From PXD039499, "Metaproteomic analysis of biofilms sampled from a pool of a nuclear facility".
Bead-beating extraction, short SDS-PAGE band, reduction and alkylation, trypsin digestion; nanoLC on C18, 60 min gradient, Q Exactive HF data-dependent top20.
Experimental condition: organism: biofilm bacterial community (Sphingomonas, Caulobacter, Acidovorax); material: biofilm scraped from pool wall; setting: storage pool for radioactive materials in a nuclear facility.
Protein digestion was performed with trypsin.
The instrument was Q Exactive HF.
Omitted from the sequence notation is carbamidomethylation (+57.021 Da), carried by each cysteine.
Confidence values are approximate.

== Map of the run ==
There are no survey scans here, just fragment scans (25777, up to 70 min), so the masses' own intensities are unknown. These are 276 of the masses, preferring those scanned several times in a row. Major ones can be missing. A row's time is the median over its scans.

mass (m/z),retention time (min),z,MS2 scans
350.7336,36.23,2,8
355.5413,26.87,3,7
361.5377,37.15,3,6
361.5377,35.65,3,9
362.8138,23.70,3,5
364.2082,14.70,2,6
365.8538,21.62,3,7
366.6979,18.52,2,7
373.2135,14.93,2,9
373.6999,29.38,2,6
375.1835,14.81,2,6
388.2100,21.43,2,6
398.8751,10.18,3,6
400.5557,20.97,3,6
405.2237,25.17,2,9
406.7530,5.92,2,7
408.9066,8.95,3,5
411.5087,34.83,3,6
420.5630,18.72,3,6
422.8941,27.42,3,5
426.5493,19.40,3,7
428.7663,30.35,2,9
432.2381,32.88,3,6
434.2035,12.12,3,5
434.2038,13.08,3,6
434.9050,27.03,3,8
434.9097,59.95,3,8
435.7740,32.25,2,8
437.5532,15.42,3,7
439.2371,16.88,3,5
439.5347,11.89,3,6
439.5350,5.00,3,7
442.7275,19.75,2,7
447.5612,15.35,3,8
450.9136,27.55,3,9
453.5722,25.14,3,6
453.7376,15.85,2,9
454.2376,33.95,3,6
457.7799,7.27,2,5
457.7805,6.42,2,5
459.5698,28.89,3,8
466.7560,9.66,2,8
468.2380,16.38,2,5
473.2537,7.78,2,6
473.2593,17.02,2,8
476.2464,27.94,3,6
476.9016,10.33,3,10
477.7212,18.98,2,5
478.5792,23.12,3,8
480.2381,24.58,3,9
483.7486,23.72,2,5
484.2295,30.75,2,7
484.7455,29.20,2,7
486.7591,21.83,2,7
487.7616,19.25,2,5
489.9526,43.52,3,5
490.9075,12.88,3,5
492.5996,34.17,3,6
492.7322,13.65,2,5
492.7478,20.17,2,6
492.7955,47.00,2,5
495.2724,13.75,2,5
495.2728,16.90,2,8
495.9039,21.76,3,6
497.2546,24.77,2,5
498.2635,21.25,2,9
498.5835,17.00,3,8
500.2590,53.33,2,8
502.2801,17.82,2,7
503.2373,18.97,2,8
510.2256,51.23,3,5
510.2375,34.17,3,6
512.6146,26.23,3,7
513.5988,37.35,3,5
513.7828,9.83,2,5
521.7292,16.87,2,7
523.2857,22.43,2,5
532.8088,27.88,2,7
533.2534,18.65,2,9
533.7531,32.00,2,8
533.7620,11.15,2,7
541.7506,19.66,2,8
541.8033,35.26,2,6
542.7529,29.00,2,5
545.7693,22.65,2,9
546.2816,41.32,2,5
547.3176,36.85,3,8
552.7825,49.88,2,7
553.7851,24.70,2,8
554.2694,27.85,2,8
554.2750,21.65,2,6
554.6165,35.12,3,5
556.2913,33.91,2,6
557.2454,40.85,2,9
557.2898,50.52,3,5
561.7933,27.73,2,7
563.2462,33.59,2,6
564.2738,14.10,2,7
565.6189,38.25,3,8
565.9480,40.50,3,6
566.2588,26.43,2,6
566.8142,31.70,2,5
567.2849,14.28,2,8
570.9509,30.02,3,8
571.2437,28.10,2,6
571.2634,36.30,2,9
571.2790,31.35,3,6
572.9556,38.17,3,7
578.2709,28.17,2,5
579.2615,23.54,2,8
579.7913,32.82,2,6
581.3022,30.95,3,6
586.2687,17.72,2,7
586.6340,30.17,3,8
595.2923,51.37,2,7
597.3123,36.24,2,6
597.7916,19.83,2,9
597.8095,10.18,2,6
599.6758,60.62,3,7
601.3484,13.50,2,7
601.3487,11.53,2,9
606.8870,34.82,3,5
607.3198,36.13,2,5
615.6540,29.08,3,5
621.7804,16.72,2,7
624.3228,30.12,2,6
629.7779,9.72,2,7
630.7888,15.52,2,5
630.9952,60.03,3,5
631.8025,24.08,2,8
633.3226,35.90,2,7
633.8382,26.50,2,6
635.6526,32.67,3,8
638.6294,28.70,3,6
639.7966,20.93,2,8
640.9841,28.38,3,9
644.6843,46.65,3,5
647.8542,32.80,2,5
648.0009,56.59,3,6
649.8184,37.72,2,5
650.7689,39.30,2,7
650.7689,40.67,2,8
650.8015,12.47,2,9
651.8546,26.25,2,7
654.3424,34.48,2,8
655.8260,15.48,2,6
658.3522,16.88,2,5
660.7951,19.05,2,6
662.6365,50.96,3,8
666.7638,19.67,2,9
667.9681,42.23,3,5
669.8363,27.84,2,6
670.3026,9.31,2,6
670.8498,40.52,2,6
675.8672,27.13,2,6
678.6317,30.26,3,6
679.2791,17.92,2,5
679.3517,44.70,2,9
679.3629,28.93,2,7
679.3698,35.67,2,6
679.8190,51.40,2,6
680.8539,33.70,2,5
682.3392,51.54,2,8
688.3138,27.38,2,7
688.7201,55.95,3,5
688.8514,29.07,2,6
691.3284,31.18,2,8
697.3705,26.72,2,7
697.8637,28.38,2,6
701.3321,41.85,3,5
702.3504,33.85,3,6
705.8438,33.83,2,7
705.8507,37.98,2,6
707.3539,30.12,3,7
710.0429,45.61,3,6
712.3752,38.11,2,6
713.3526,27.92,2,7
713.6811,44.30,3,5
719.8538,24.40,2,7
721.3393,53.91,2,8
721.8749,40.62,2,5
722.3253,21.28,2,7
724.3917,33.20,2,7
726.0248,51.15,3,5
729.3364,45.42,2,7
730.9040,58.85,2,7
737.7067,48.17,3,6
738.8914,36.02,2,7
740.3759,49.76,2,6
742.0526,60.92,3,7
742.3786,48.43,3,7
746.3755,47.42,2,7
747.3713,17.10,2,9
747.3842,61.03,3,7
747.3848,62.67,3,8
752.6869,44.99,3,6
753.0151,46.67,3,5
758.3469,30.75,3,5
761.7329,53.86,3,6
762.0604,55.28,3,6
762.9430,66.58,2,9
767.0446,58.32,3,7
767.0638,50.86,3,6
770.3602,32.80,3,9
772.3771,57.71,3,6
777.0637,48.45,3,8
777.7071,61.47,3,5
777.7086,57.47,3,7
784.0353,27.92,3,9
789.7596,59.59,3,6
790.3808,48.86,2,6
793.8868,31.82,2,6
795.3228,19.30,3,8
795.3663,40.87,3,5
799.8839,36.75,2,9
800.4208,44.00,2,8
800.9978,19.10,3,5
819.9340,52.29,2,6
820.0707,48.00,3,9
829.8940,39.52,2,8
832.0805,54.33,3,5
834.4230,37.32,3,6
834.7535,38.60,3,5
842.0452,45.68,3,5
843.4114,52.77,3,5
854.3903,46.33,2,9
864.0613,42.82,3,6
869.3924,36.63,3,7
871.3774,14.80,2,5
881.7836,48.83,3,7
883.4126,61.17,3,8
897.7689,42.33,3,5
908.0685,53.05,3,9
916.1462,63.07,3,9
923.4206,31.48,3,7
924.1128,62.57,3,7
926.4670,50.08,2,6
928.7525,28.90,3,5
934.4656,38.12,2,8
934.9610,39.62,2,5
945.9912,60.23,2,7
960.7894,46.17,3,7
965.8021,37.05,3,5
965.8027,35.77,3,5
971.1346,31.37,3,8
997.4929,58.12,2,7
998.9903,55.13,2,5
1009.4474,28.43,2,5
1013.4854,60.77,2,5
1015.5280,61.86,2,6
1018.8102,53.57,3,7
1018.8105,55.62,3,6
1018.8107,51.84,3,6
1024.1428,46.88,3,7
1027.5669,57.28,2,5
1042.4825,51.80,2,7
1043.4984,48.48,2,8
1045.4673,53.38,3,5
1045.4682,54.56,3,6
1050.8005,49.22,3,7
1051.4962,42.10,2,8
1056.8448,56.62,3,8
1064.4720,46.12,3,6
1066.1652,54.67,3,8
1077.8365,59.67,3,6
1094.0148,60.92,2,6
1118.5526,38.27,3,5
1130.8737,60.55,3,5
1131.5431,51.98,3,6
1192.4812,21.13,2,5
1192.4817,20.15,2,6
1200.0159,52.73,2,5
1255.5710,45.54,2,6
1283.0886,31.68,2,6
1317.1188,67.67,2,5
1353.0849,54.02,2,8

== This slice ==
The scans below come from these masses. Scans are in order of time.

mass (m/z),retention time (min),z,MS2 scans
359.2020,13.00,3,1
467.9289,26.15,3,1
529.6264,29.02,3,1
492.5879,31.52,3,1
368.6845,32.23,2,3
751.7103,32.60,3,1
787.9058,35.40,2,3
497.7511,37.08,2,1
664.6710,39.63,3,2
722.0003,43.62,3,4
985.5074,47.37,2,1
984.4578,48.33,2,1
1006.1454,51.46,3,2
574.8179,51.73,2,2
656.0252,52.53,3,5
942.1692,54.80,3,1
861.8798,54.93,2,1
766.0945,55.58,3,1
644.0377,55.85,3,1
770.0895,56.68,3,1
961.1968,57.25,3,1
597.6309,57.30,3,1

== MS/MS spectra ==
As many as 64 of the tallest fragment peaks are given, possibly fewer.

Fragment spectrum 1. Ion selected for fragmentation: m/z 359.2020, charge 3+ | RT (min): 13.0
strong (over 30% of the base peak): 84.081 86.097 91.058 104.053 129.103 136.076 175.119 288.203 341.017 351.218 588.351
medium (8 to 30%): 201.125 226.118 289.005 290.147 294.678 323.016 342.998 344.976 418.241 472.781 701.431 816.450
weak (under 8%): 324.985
Ions assigned: 84.081 immonium K-NH3, 86.097 immonium L/I, 104.053 immonium M, 175.119 y1, 290.147 y2, 294.678 y5²⁺, 351.218 y6²⁺, 418.241 y3, 472.781 y8²⁺, 588.351 y5, 701.431 y6
Sequences that fit:
1. MKDIGIKDR (99%)

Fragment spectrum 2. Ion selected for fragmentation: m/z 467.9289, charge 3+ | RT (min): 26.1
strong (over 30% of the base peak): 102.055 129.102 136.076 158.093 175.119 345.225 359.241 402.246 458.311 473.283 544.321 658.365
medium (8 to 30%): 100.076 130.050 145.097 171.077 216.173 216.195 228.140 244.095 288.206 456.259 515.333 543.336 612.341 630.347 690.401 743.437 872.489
Ions assigned: none
Sequences that fit: none found
A peptide near this m/z would explain some peaks: ATDKLTLNAQAVR (3+), giving 175.119 y1, 345.225 y3, 473.283 y4, 544.321 y5, 630.347 b6, 658.365 y6, 872.489 y8

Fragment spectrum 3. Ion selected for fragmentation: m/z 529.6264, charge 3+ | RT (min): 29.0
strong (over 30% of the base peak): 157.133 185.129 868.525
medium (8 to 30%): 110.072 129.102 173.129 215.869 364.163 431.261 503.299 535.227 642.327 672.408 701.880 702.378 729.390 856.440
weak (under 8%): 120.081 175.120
Ions assigned: 110.072 immonium H, 129.102 y1-H2O, 157.133 a2, 185.129 b2, 364.163 PEH internal, 431.261 y5, 503.299 y11²⁺, 672.408 y8, 701.880 y15²⁺, 868.525 y10
Sequences that fit:
1. ALGNPEHPVAAVVGGAK (90%)

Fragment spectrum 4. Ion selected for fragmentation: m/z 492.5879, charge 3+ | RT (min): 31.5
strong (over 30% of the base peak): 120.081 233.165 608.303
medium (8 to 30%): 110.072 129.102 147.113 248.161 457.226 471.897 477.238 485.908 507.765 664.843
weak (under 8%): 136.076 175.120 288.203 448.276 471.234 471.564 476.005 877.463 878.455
Ions assigned: 110.072 immonium H, 120.081 immonium F, 129.102 y1-H2O, 147.113 y1, 233.165 a2, 248.161 y2, 448.276 y4, 507.765 y9²⁺, 608.303 y12²⁺, 664.843 y13²⁺, 877.463 y8
Sequences that fit:
1. FLGGSHDNSISLTK (99%)

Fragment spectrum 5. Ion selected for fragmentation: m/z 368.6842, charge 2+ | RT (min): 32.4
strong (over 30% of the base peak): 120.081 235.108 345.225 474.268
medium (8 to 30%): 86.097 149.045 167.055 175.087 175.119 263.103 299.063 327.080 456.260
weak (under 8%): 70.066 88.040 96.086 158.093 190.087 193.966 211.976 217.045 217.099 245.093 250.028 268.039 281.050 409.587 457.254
Ions assigned: none
Sequences that fit: unknown

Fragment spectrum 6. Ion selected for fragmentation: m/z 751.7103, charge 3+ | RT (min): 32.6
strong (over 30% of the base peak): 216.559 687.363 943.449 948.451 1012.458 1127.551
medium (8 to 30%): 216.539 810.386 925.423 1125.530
Ions assigned: 810.386 y7, 925.423 y8, 943.449 b10, 948.451 y9-CH4SO, 1012.458 y9, 1125.530 y10, 1127.551 b12
Sequences that fit:
1. INSAKDDAAGLAISDSM[Oxidation]TSQIK with an M+1 precursor (60%)

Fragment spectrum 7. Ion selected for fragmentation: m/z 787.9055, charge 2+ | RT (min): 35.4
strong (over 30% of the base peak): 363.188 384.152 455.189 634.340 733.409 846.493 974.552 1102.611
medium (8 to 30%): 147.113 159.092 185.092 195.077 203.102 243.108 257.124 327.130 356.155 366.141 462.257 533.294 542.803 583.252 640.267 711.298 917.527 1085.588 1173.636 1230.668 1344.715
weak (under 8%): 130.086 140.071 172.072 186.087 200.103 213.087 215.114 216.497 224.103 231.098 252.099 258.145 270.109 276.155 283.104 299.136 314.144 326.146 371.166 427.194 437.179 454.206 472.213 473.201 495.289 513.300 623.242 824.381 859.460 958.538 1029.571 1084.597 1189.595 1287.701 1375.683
Ions assigned: 130.086 y1-NH3, 147.113 y1, 172.072 GGG internal, 186.087 QG internal, 200.103 AQ internal, 203.102 a2, 213.087 b2-H2O, 231.098 b2, 243.108 GGGA internal, 257.124 GAQ internal, 258.145 y2-H2O, 270.109 b3-H2O, 276.155 y2, 314.144 GGAQ internal, 327.130 b4-H2O, 363.188 y3, 384.152 b5-H2O, 455.189 b6-H2O, 462.257 y4, 473.201 b6, 533.294 y5, 542.803 y11-H2O²⁺, 583.252 b7-H2O, 634.340 y6, 640.267 b8-H2O, 733.409 y7, 846.493 y8, 917.527 y9, 974.552 y10, 1084.597 y11-H2O, 1085.588 y11-NH3, 1102.611 y11, 1230.668 y13, 1287.701 y14, 1344.715 y15
Sequences that fit:
1. ETGGGAQGALVTAVSEK (99%)

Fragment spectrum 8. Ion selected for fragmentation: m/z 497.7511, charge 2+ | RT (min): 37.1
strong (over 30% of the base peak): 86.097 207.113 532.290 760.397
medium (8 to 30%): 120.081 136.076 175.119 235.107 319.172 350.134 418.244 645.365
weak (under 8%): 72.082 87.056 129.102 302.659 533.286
Ions assigned: 72.082 immonium V, 86.097 immonium L/I, 87.056 immonium N, 120.081 immonium F, 175.119 y1, 207.113 a2, 235.107 b2, 319.172 y3, 350.134 b3, 418.244 y4, 532.290 y5, 645.365 y6, 760.397 y7
Sequences that fit:
1. SFDLNVSGR (99%)

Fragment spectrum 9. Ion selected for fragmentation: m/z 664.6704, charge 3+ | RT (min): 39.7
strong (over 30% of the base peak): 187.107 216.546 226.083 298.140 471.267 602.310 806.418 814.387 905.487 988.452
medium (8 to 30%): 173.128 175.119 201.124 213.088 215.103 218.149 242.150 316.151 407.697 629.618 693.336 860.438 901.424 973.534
Ions assigned: 175.119 y1, 187.107 VS internal, 213.088 PD internal, 407.697 y7²⁺, 471.267 y4, 602.310 y5, 693.336 b7, 806.418 b8, 814.387 y7, 901.424 y8, 905.487 b9, 988.452 y9
Sequences that fit:
1. AGQHIADLVVSSPDMPAQR (99%)

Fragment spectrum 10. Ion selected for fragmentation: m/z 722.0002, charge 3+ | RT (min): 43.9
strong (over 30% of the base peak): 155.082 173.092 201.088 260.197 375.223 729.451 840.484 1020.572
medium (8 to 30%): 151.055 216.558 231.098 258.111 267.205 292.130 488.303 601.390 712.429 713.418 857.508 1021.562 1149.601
Ions assigned: none
Sequences that fit: not identified

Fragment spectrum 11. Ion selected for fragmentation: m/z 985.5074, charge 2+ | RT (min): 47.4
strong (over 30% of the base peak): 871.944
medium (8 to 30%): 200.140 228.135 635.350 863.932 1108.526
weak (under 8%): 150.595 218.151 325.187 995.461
Ions assigned: 200.140 a2, 218.151 y2, 228.135 b2, 325.187 b3, 635.350 PPVQNV internal, 871.944 y16²⁺, 995.461 y9, 1108.526 y10
Sequences that fit:
1. NLPPVQNVLSSNNNNFAK (90%)

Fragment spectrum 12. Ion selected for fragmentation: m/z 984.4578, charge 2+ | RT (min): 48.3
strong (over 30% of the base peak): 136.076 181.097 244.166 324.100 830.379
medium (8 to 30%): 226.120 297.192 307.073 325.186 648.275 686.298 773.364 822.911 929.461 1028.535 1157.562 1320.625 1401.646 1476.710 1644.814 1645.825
Ions assigned: 136.076 immonium Y, 244.166 y2, 324.100 b2, 325.186 PAGV internal, 648.275 b6, 773.364 y7, 822.911 y16²⁺, 830.379 y8, 929.461 y9, 1028.535 y10, 1157.562 y11, 1320.625 y12, 1476.710 y14, 1644.814 y16, 1645.825 y16 M+1
Sequences that fit:
1. YCPAGVYEVVGVEEGDPK (99%)

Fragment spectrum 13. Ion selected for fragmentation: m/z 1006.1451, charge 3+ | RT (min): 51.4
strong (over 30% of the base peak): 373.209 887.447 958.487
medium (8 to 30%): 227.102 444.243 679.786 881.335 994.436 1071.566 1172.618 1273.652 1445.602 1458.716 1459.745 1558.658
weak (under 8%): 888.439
Ions assigned: 227.102 PE internal, 373.209 y3, 444.243 y4, 881.335 b8, 887.447 y8, 958.487 y9, 994.436 b9, 1071.566 y10, 1172.618 y11, 1273.652 y12, 1445.602 b13, 1458.716 y14, 1558.658 b14
Sequences that fit:
1. TPTNCSGYISNYSIGQTTLASQDLAPEK (90%)

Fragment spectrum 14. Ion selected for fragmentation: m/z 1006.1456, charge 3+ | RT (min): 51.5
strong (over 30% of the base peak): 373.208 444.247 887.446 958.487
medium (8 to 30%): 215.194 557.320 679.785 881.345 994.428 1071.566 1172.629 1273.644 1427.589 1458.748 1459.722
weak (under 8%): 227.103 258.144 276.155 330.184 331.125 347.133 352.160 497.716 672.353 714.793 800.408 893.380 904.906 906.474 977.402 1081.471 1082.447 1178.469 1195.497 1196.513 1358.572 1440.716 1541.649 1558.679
Same precursor as scan 13 and at about the same time. Recurring here: that scan's y3, y4, y8, y9, y10, y11, y12 and y14.
Ions assigned: 227.103 PE internal, 258.144 y2-H2O, 276.155 y2, 331.125 SQD internal, 373.208 y3, 444.247 y4, 557.320 y5, 672.353 y6, 800.408 y7, 881.345 b8, 887.446 y8, 958.487 y9, 977.402 b9-NH3, 994.428 b9, 1071.566 y10, 1081.471 b10, 1172.629 y11, 1178.469 b11-NH3, 1195.497 b11, 1273.644 y12, 1358.572 b12, 1427.589 b13-H2O, 1440.716 y14-H2O, 1458.748 y14, 1541.649 b14-NH3, 1558.679 b14
Sequences that fit:
1. TPTNCSGYISNYSIGQTTLASQDLAPEK (98%)

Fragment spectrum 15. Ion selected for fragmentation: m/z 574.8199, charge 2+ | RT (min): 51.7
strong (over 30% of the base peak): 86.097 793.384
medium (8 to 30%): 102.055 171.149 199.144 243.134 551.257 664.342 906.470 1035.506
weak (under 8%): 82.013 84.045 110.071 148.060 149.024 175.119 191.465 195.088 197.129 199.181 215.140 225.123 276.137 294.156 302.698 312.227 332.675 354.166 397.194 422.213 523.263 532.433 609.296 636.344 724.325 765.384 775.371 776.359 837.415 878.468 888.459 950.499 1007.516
Ions assigned: 84.045 immonium E-H2O, 86.097 immonium L/I, 102.055 immonium E, 171.149 a2, 175.119 y1, 199.144 b2, 312.227 b3, 609.296 y5, 724.325 y6, 837.415 y7, 950.499 y8
Sequences that fit:
1. VVIIDEFTGR (99%)

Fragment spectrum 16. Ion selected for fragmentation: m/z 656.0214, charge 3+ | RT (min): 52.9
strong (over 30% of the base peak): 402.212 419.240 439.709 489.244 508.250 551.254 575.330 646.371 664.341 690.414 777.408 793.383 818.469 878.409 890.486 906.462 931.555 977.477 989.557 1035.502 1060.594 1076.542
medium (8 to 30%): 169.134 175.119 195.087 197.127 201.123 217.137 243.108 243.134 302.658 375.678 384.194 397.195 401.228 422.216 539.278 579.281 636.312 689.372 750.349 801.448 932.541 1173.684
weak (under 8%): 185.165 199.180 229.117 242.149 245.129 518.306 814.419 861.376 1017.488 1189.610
Ions assigned: 169.134 VP-CO internal, 175.119 y1, 195.087 b2, 197.127 VP internal, 217.137 LM-CO internal, 242.149 GIA internal, 243.108 NQ internal, 245.129 LM internal, 375.678 b8²⁺, 401.228 y3-H2O, 402.212 y3-NH3, 419.240 y3, 439.709 b9²⁺, 489.244 b10²⁺, 508.250 b5, 518.306 y4, 575.330 y5, 579.281 b6, 636.312 b7, 646.371 y6, 750.349 b8, 777.408 y7, 814.419 b17-NH3²⁺, 861.376 b9-NH3, 878.409 b9, 890.486 y8, 906.462 y18-NH3²⁺, 977.477 b10, 989.557 y9, 1076.542 b11, 1189.610 b12
Sequences that fit:
1. HGIAEAGNQVVLMAGVPFR (90%)

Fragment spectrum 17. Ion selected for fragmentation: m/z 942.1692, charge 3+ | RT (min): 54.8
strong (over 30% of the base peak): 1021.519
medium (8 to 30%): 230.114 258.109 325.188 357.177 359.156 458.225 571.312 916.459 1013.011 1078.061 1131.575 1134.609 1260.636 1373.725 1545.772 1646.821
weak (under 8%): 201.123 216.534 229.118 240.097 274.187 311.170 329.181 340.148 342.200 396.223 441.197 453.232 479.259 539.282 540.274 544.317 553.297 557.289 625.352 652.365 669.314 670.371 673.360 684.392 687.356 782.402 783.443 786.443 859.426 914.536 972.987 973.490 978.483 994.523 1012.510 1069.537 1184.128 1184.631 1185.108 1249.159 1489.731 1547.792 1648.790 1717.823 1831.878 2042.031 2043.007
Ions assigned: 201.123 b2, 229.118 EV internal, 230.114 TQ internal, 240.097 QE-H2O internal, 258.109 QE internal, 274.187 y2, 311.170 b3-H2O, 325.188 PLN internal, 329.181 b3, 342.200 EVL internal, 357.177 QEV internal, 359.156 TQE internal, 396.223 PLNA internal, 441.197 b4-NH3, 458.225 b4, 539.282 b5-H2O, 540.274 b5-NH3, 544.317 y5, 557.289 b5, 652.365 b6-H2O, 670.371 b6, 673.360 y6, 687.356 y12²⁺, 786.443 y7, 859.426 y16²⁺, 914.536 y8, 916.459 y17²⁺, 972.987 y18²⁺, 1012.510 y19-H2O²⁺, 1013.011 y19-NH3²⁺, 1021.519 y19²⁺, 1069.537 y20-NH3²⁺, 1078.061 y20²⁺, 1131.575 y10, 1134.609 y21²⁺, 1184.128 y22²⁺, 1260.636 y11, 1373.725 y12, 1545.772 y14, 1646.821 y15, 1717.823 y16, 1831.878 y17, 2042.031 y19
Sequences that fit:
1. VTQEVLLPLNATGDIEGCKLENGVVR (99%)

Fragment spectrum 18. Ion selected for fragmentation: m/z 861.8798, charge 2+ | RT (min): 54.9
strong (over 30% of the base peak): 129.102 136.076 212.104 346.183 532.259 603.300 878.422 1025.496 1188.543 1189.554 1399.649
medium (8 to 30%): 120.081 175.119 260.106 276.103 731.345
Ions assigned: 120.081 immonium F, 136.076 immonium Y, 175.119 y1, 260.106 b2, 276.103 M[Oxidation]Q internal, 346.183 y3, 532.259 y4, 603.300 y5, 878.422 y7, 1025.496 y8, 1188.543 y9, 1189.554 y9 M+1, 1399.649 y11-CH4SO
Sequences that fit:
1. VCM[Oxidation]QYFFQAWGNR (99%)

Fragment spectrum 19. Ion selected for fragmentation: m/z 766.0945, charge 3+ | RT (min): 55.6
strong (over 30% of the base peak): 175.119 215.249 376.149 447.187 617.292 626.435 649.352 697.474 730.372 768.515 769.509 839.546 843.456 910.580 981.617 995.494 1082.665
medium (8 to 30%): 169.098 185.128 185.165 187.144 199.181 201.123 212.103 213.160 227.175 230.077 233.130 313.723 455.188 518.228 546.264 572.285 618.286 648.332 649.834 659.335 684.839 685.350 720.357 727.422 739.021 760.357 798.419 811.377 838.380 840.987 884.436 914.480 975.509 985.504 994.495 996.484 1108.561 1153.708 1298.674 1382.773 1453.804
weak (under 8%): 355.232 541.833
Ions assigned: 169.098 b2, 175.119 y1, 185.128 IA internal, 185.165 VL-CO internal, 199.181 LI-CO internal, 213.160 VL internal, 227.175 LI internal, 230.077 DGG internal, 313.723 y5²⁺, 376.149 PYD internal, 447.187 b4, 518.228 b5, 541.833 y11²⁺, 617.292 b6, 626.435 y5, 659.335 PYDAVL internal, 697.474 y6, 727.422 y16²⁺, 730.372 b7, 768.515 y7, 839.546 y8, 843.456 b8, 910.580 y9, 981.617 y10, 1082.665 y11, 1153.708 y12, 1382.773 y15, 1453.804 y16
Sequences that fit:
1. APYDAVLIADGGATAAAAAPILKR (99%)

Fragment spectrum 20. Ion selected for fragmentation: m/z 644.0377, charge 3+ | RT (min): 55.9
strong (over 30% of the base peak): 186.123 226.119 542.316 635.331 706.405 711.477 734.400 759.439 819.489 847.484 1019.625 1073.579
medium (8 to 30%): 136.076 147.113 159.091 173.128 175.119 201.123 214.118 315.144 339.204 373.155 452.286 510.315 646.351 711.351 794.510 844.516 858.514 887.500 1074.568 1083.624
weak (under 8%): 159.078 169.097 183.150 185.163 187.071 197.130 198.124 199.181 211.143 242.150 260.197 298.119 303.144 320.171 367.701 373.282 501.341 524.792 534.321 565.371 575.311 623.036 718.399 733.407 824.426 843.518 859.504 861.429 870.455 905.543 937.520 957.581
Ions assigned: 136.076 immonium Y, 147.113 y1, 169.097 PA internal, 183.150 LP-CO internal, 198.124 PQ-CO internal, 211.143 LP internal, 226.119 PQ internal, 242.150 LQ internal, 260.197 y2, 303.144 b2-NH3, 320.171 b2, 339.204 LPQ internal, 367.701 b6²⁺, 373.155 PQM[Oxidation] internal, 373.282 y3, 452.286 PLQL internal, 501.341 y4, 510.315 y9-CH4SO²⁺, 542.316 y9²⁺, 565.371 PLQLI internal, 635.331 b5, 706.405 a6, 711.351 PQM[Oxidation]PLQ internal, 711.477 y6, 734.400 b6, 794.510 y7-CH4SO, 819.489 a7, 847.484 b7, 858.514 y7, 1019.625 y9-CH4SO, 1083.624 y9
Sequences that fit:
1. YRFPAVLPQM[Oxidation]PLQLIK (99%)

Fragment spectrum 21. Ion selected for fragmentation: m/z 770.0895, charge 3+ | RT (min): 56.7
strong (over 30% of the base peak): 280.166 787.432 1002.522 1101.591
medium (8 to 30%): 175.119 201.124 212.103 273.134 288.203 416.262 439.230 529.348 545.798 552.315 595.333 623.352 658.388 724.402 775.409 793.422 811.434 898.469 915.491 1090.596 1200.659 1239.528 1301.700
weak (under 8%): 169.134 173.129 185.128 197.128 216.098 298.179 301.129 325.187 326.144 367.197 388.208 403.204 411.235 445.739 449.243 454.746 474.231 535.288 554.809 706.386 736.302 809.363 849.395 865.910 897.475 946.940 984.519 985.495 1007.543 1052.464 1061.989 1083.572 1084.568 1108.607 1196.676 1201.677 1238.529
Ions assigned: none
Sequences that fit: no confident match

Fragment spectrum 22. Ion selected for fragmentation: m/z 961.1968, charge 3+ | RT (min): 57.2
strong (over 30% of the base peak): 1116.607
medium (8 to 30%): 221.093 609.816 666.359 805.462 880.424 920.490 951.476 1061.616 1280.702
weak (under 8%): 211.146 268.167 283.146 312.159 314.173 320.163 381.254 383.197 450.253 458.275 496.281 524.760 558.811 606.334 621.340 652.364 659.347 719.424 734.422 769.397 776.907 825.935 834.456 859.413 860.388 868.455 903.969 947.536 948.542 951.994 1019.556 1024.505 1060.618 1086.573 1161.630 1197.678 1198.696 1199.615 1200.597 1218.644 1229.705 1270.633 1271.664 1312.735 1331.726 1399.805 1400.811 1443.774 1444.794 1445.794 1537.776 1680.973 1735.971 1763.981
Ions assigned: 211.146 PI internal, 221.093 b2, 268.167 VPA internal, 312.159 PVD internal, 320.163 b3, 381.254 PIGL internal, 383.197 PVDA internal, 458.275 y4, 496.281 PVDAL internal, 558.811 y10²⁺, 606.334 y11-H2O²⁺, 621.340 y5, 659.347 PVDALY internal, 734.422 y6, 769.397 b16²⁺, 805.462 y7, 825.935 b17²⁺, 920.490 y8, 1019.556 y9, 1060.618 y20²⁺, 1116.607 y10, 1229.705 y11, 1270.633 b13, 1280.702 y25²⁺, 1399.805 y13, 1400.811 y13 M+1, 1537.776 b16, 1680.973 y16, 1735.971 a18, 1763.981 b18
Sequences that fit:
1. GYVPAASNRPADAPIGLIPVDALYSPVR with an M+2 precursor (90%)

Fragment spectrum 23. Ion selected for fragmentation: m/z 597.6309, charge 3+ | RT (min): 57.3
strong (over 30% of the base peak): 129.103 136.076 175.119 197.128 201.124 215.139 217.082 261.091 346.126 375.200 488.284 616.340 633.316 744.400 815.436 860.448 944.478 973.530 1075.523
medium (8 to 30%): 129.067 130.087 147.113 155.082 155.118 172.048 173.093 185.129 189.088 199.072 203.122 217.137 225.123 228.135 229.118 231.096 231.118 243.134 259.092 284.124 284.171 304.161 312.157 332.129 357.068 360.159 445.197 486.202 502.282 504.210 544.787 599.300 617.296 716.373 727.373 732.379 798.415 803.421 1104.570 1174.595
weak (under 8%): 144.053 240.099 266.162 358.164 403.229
Ions assigned: 155.082 b2-H2O, 173.093 b2, 175.119 y1, 284.124 b3-H2O, 304.161 y2, 332.129 EMA internal, 360.159 VME internal, 375.200 y3, 486.202 b5-H2O, 488.284 y4, 504.210 b5, 616.340 y5, 617.296 b6, 716.373 b7, 727.373 y6-NH3, 744.400 y6, 798.415 y7-NH3, 815.436 y7, 944.478 y8, 1075.523 y9, 1174.595 y10
Sequences that fit:
1. ATEMALVMEAQQLAER (99%)

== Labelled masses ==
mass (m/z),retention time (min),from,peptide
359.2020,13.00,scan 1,MKDIGIKDR
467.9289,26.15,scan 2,unknown
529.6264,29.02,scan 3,ALGNPEHPVAAVVGGAK
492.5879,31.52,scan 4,FLGGSHDNSISLTK
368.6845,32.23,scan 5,unknown
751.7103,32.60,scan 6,INSAKDDAAGLAISDSM[Oxidation]TSQIK with an M+1 precursor (uncertain)
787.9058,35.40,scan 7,ETGGGAQGALVTAVSEK
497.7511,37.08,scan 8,SFDLNVSGR
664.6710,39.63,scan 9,AGQHIADLVVSSPDMPAQR
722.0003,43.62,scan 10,unknown
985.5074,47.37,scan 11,NLPPVQNVLSSNNNNFAK
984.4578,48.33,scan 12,YCPAGVYEVVGVEEGDPK
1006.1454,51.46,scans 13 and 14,TPTNCSGYISNYSIGQTTLASQDLAPEK
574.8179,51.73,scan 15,VVIIDEFTGR
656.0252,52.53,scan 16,HGIAEAGNQVVLMAGVPFR
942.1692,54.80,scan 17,VTQEVLLPLNATGDIEGCKLENGVVR
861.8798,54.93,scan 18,VCM[Oxidation]QYFFQAWGNR
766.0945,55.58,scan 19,APYDAVLIADGGATAAAAAPILKR
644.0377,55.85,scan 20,YRFPAVLPQM[Oxidation]PLQLIK
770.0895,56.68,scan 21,unknown
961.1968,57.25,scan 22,GYVPAASNRPADAPIGLIPVDALYSPVR with an M+2 precursor
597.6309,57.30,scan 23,ATEMALVMEAQQLAER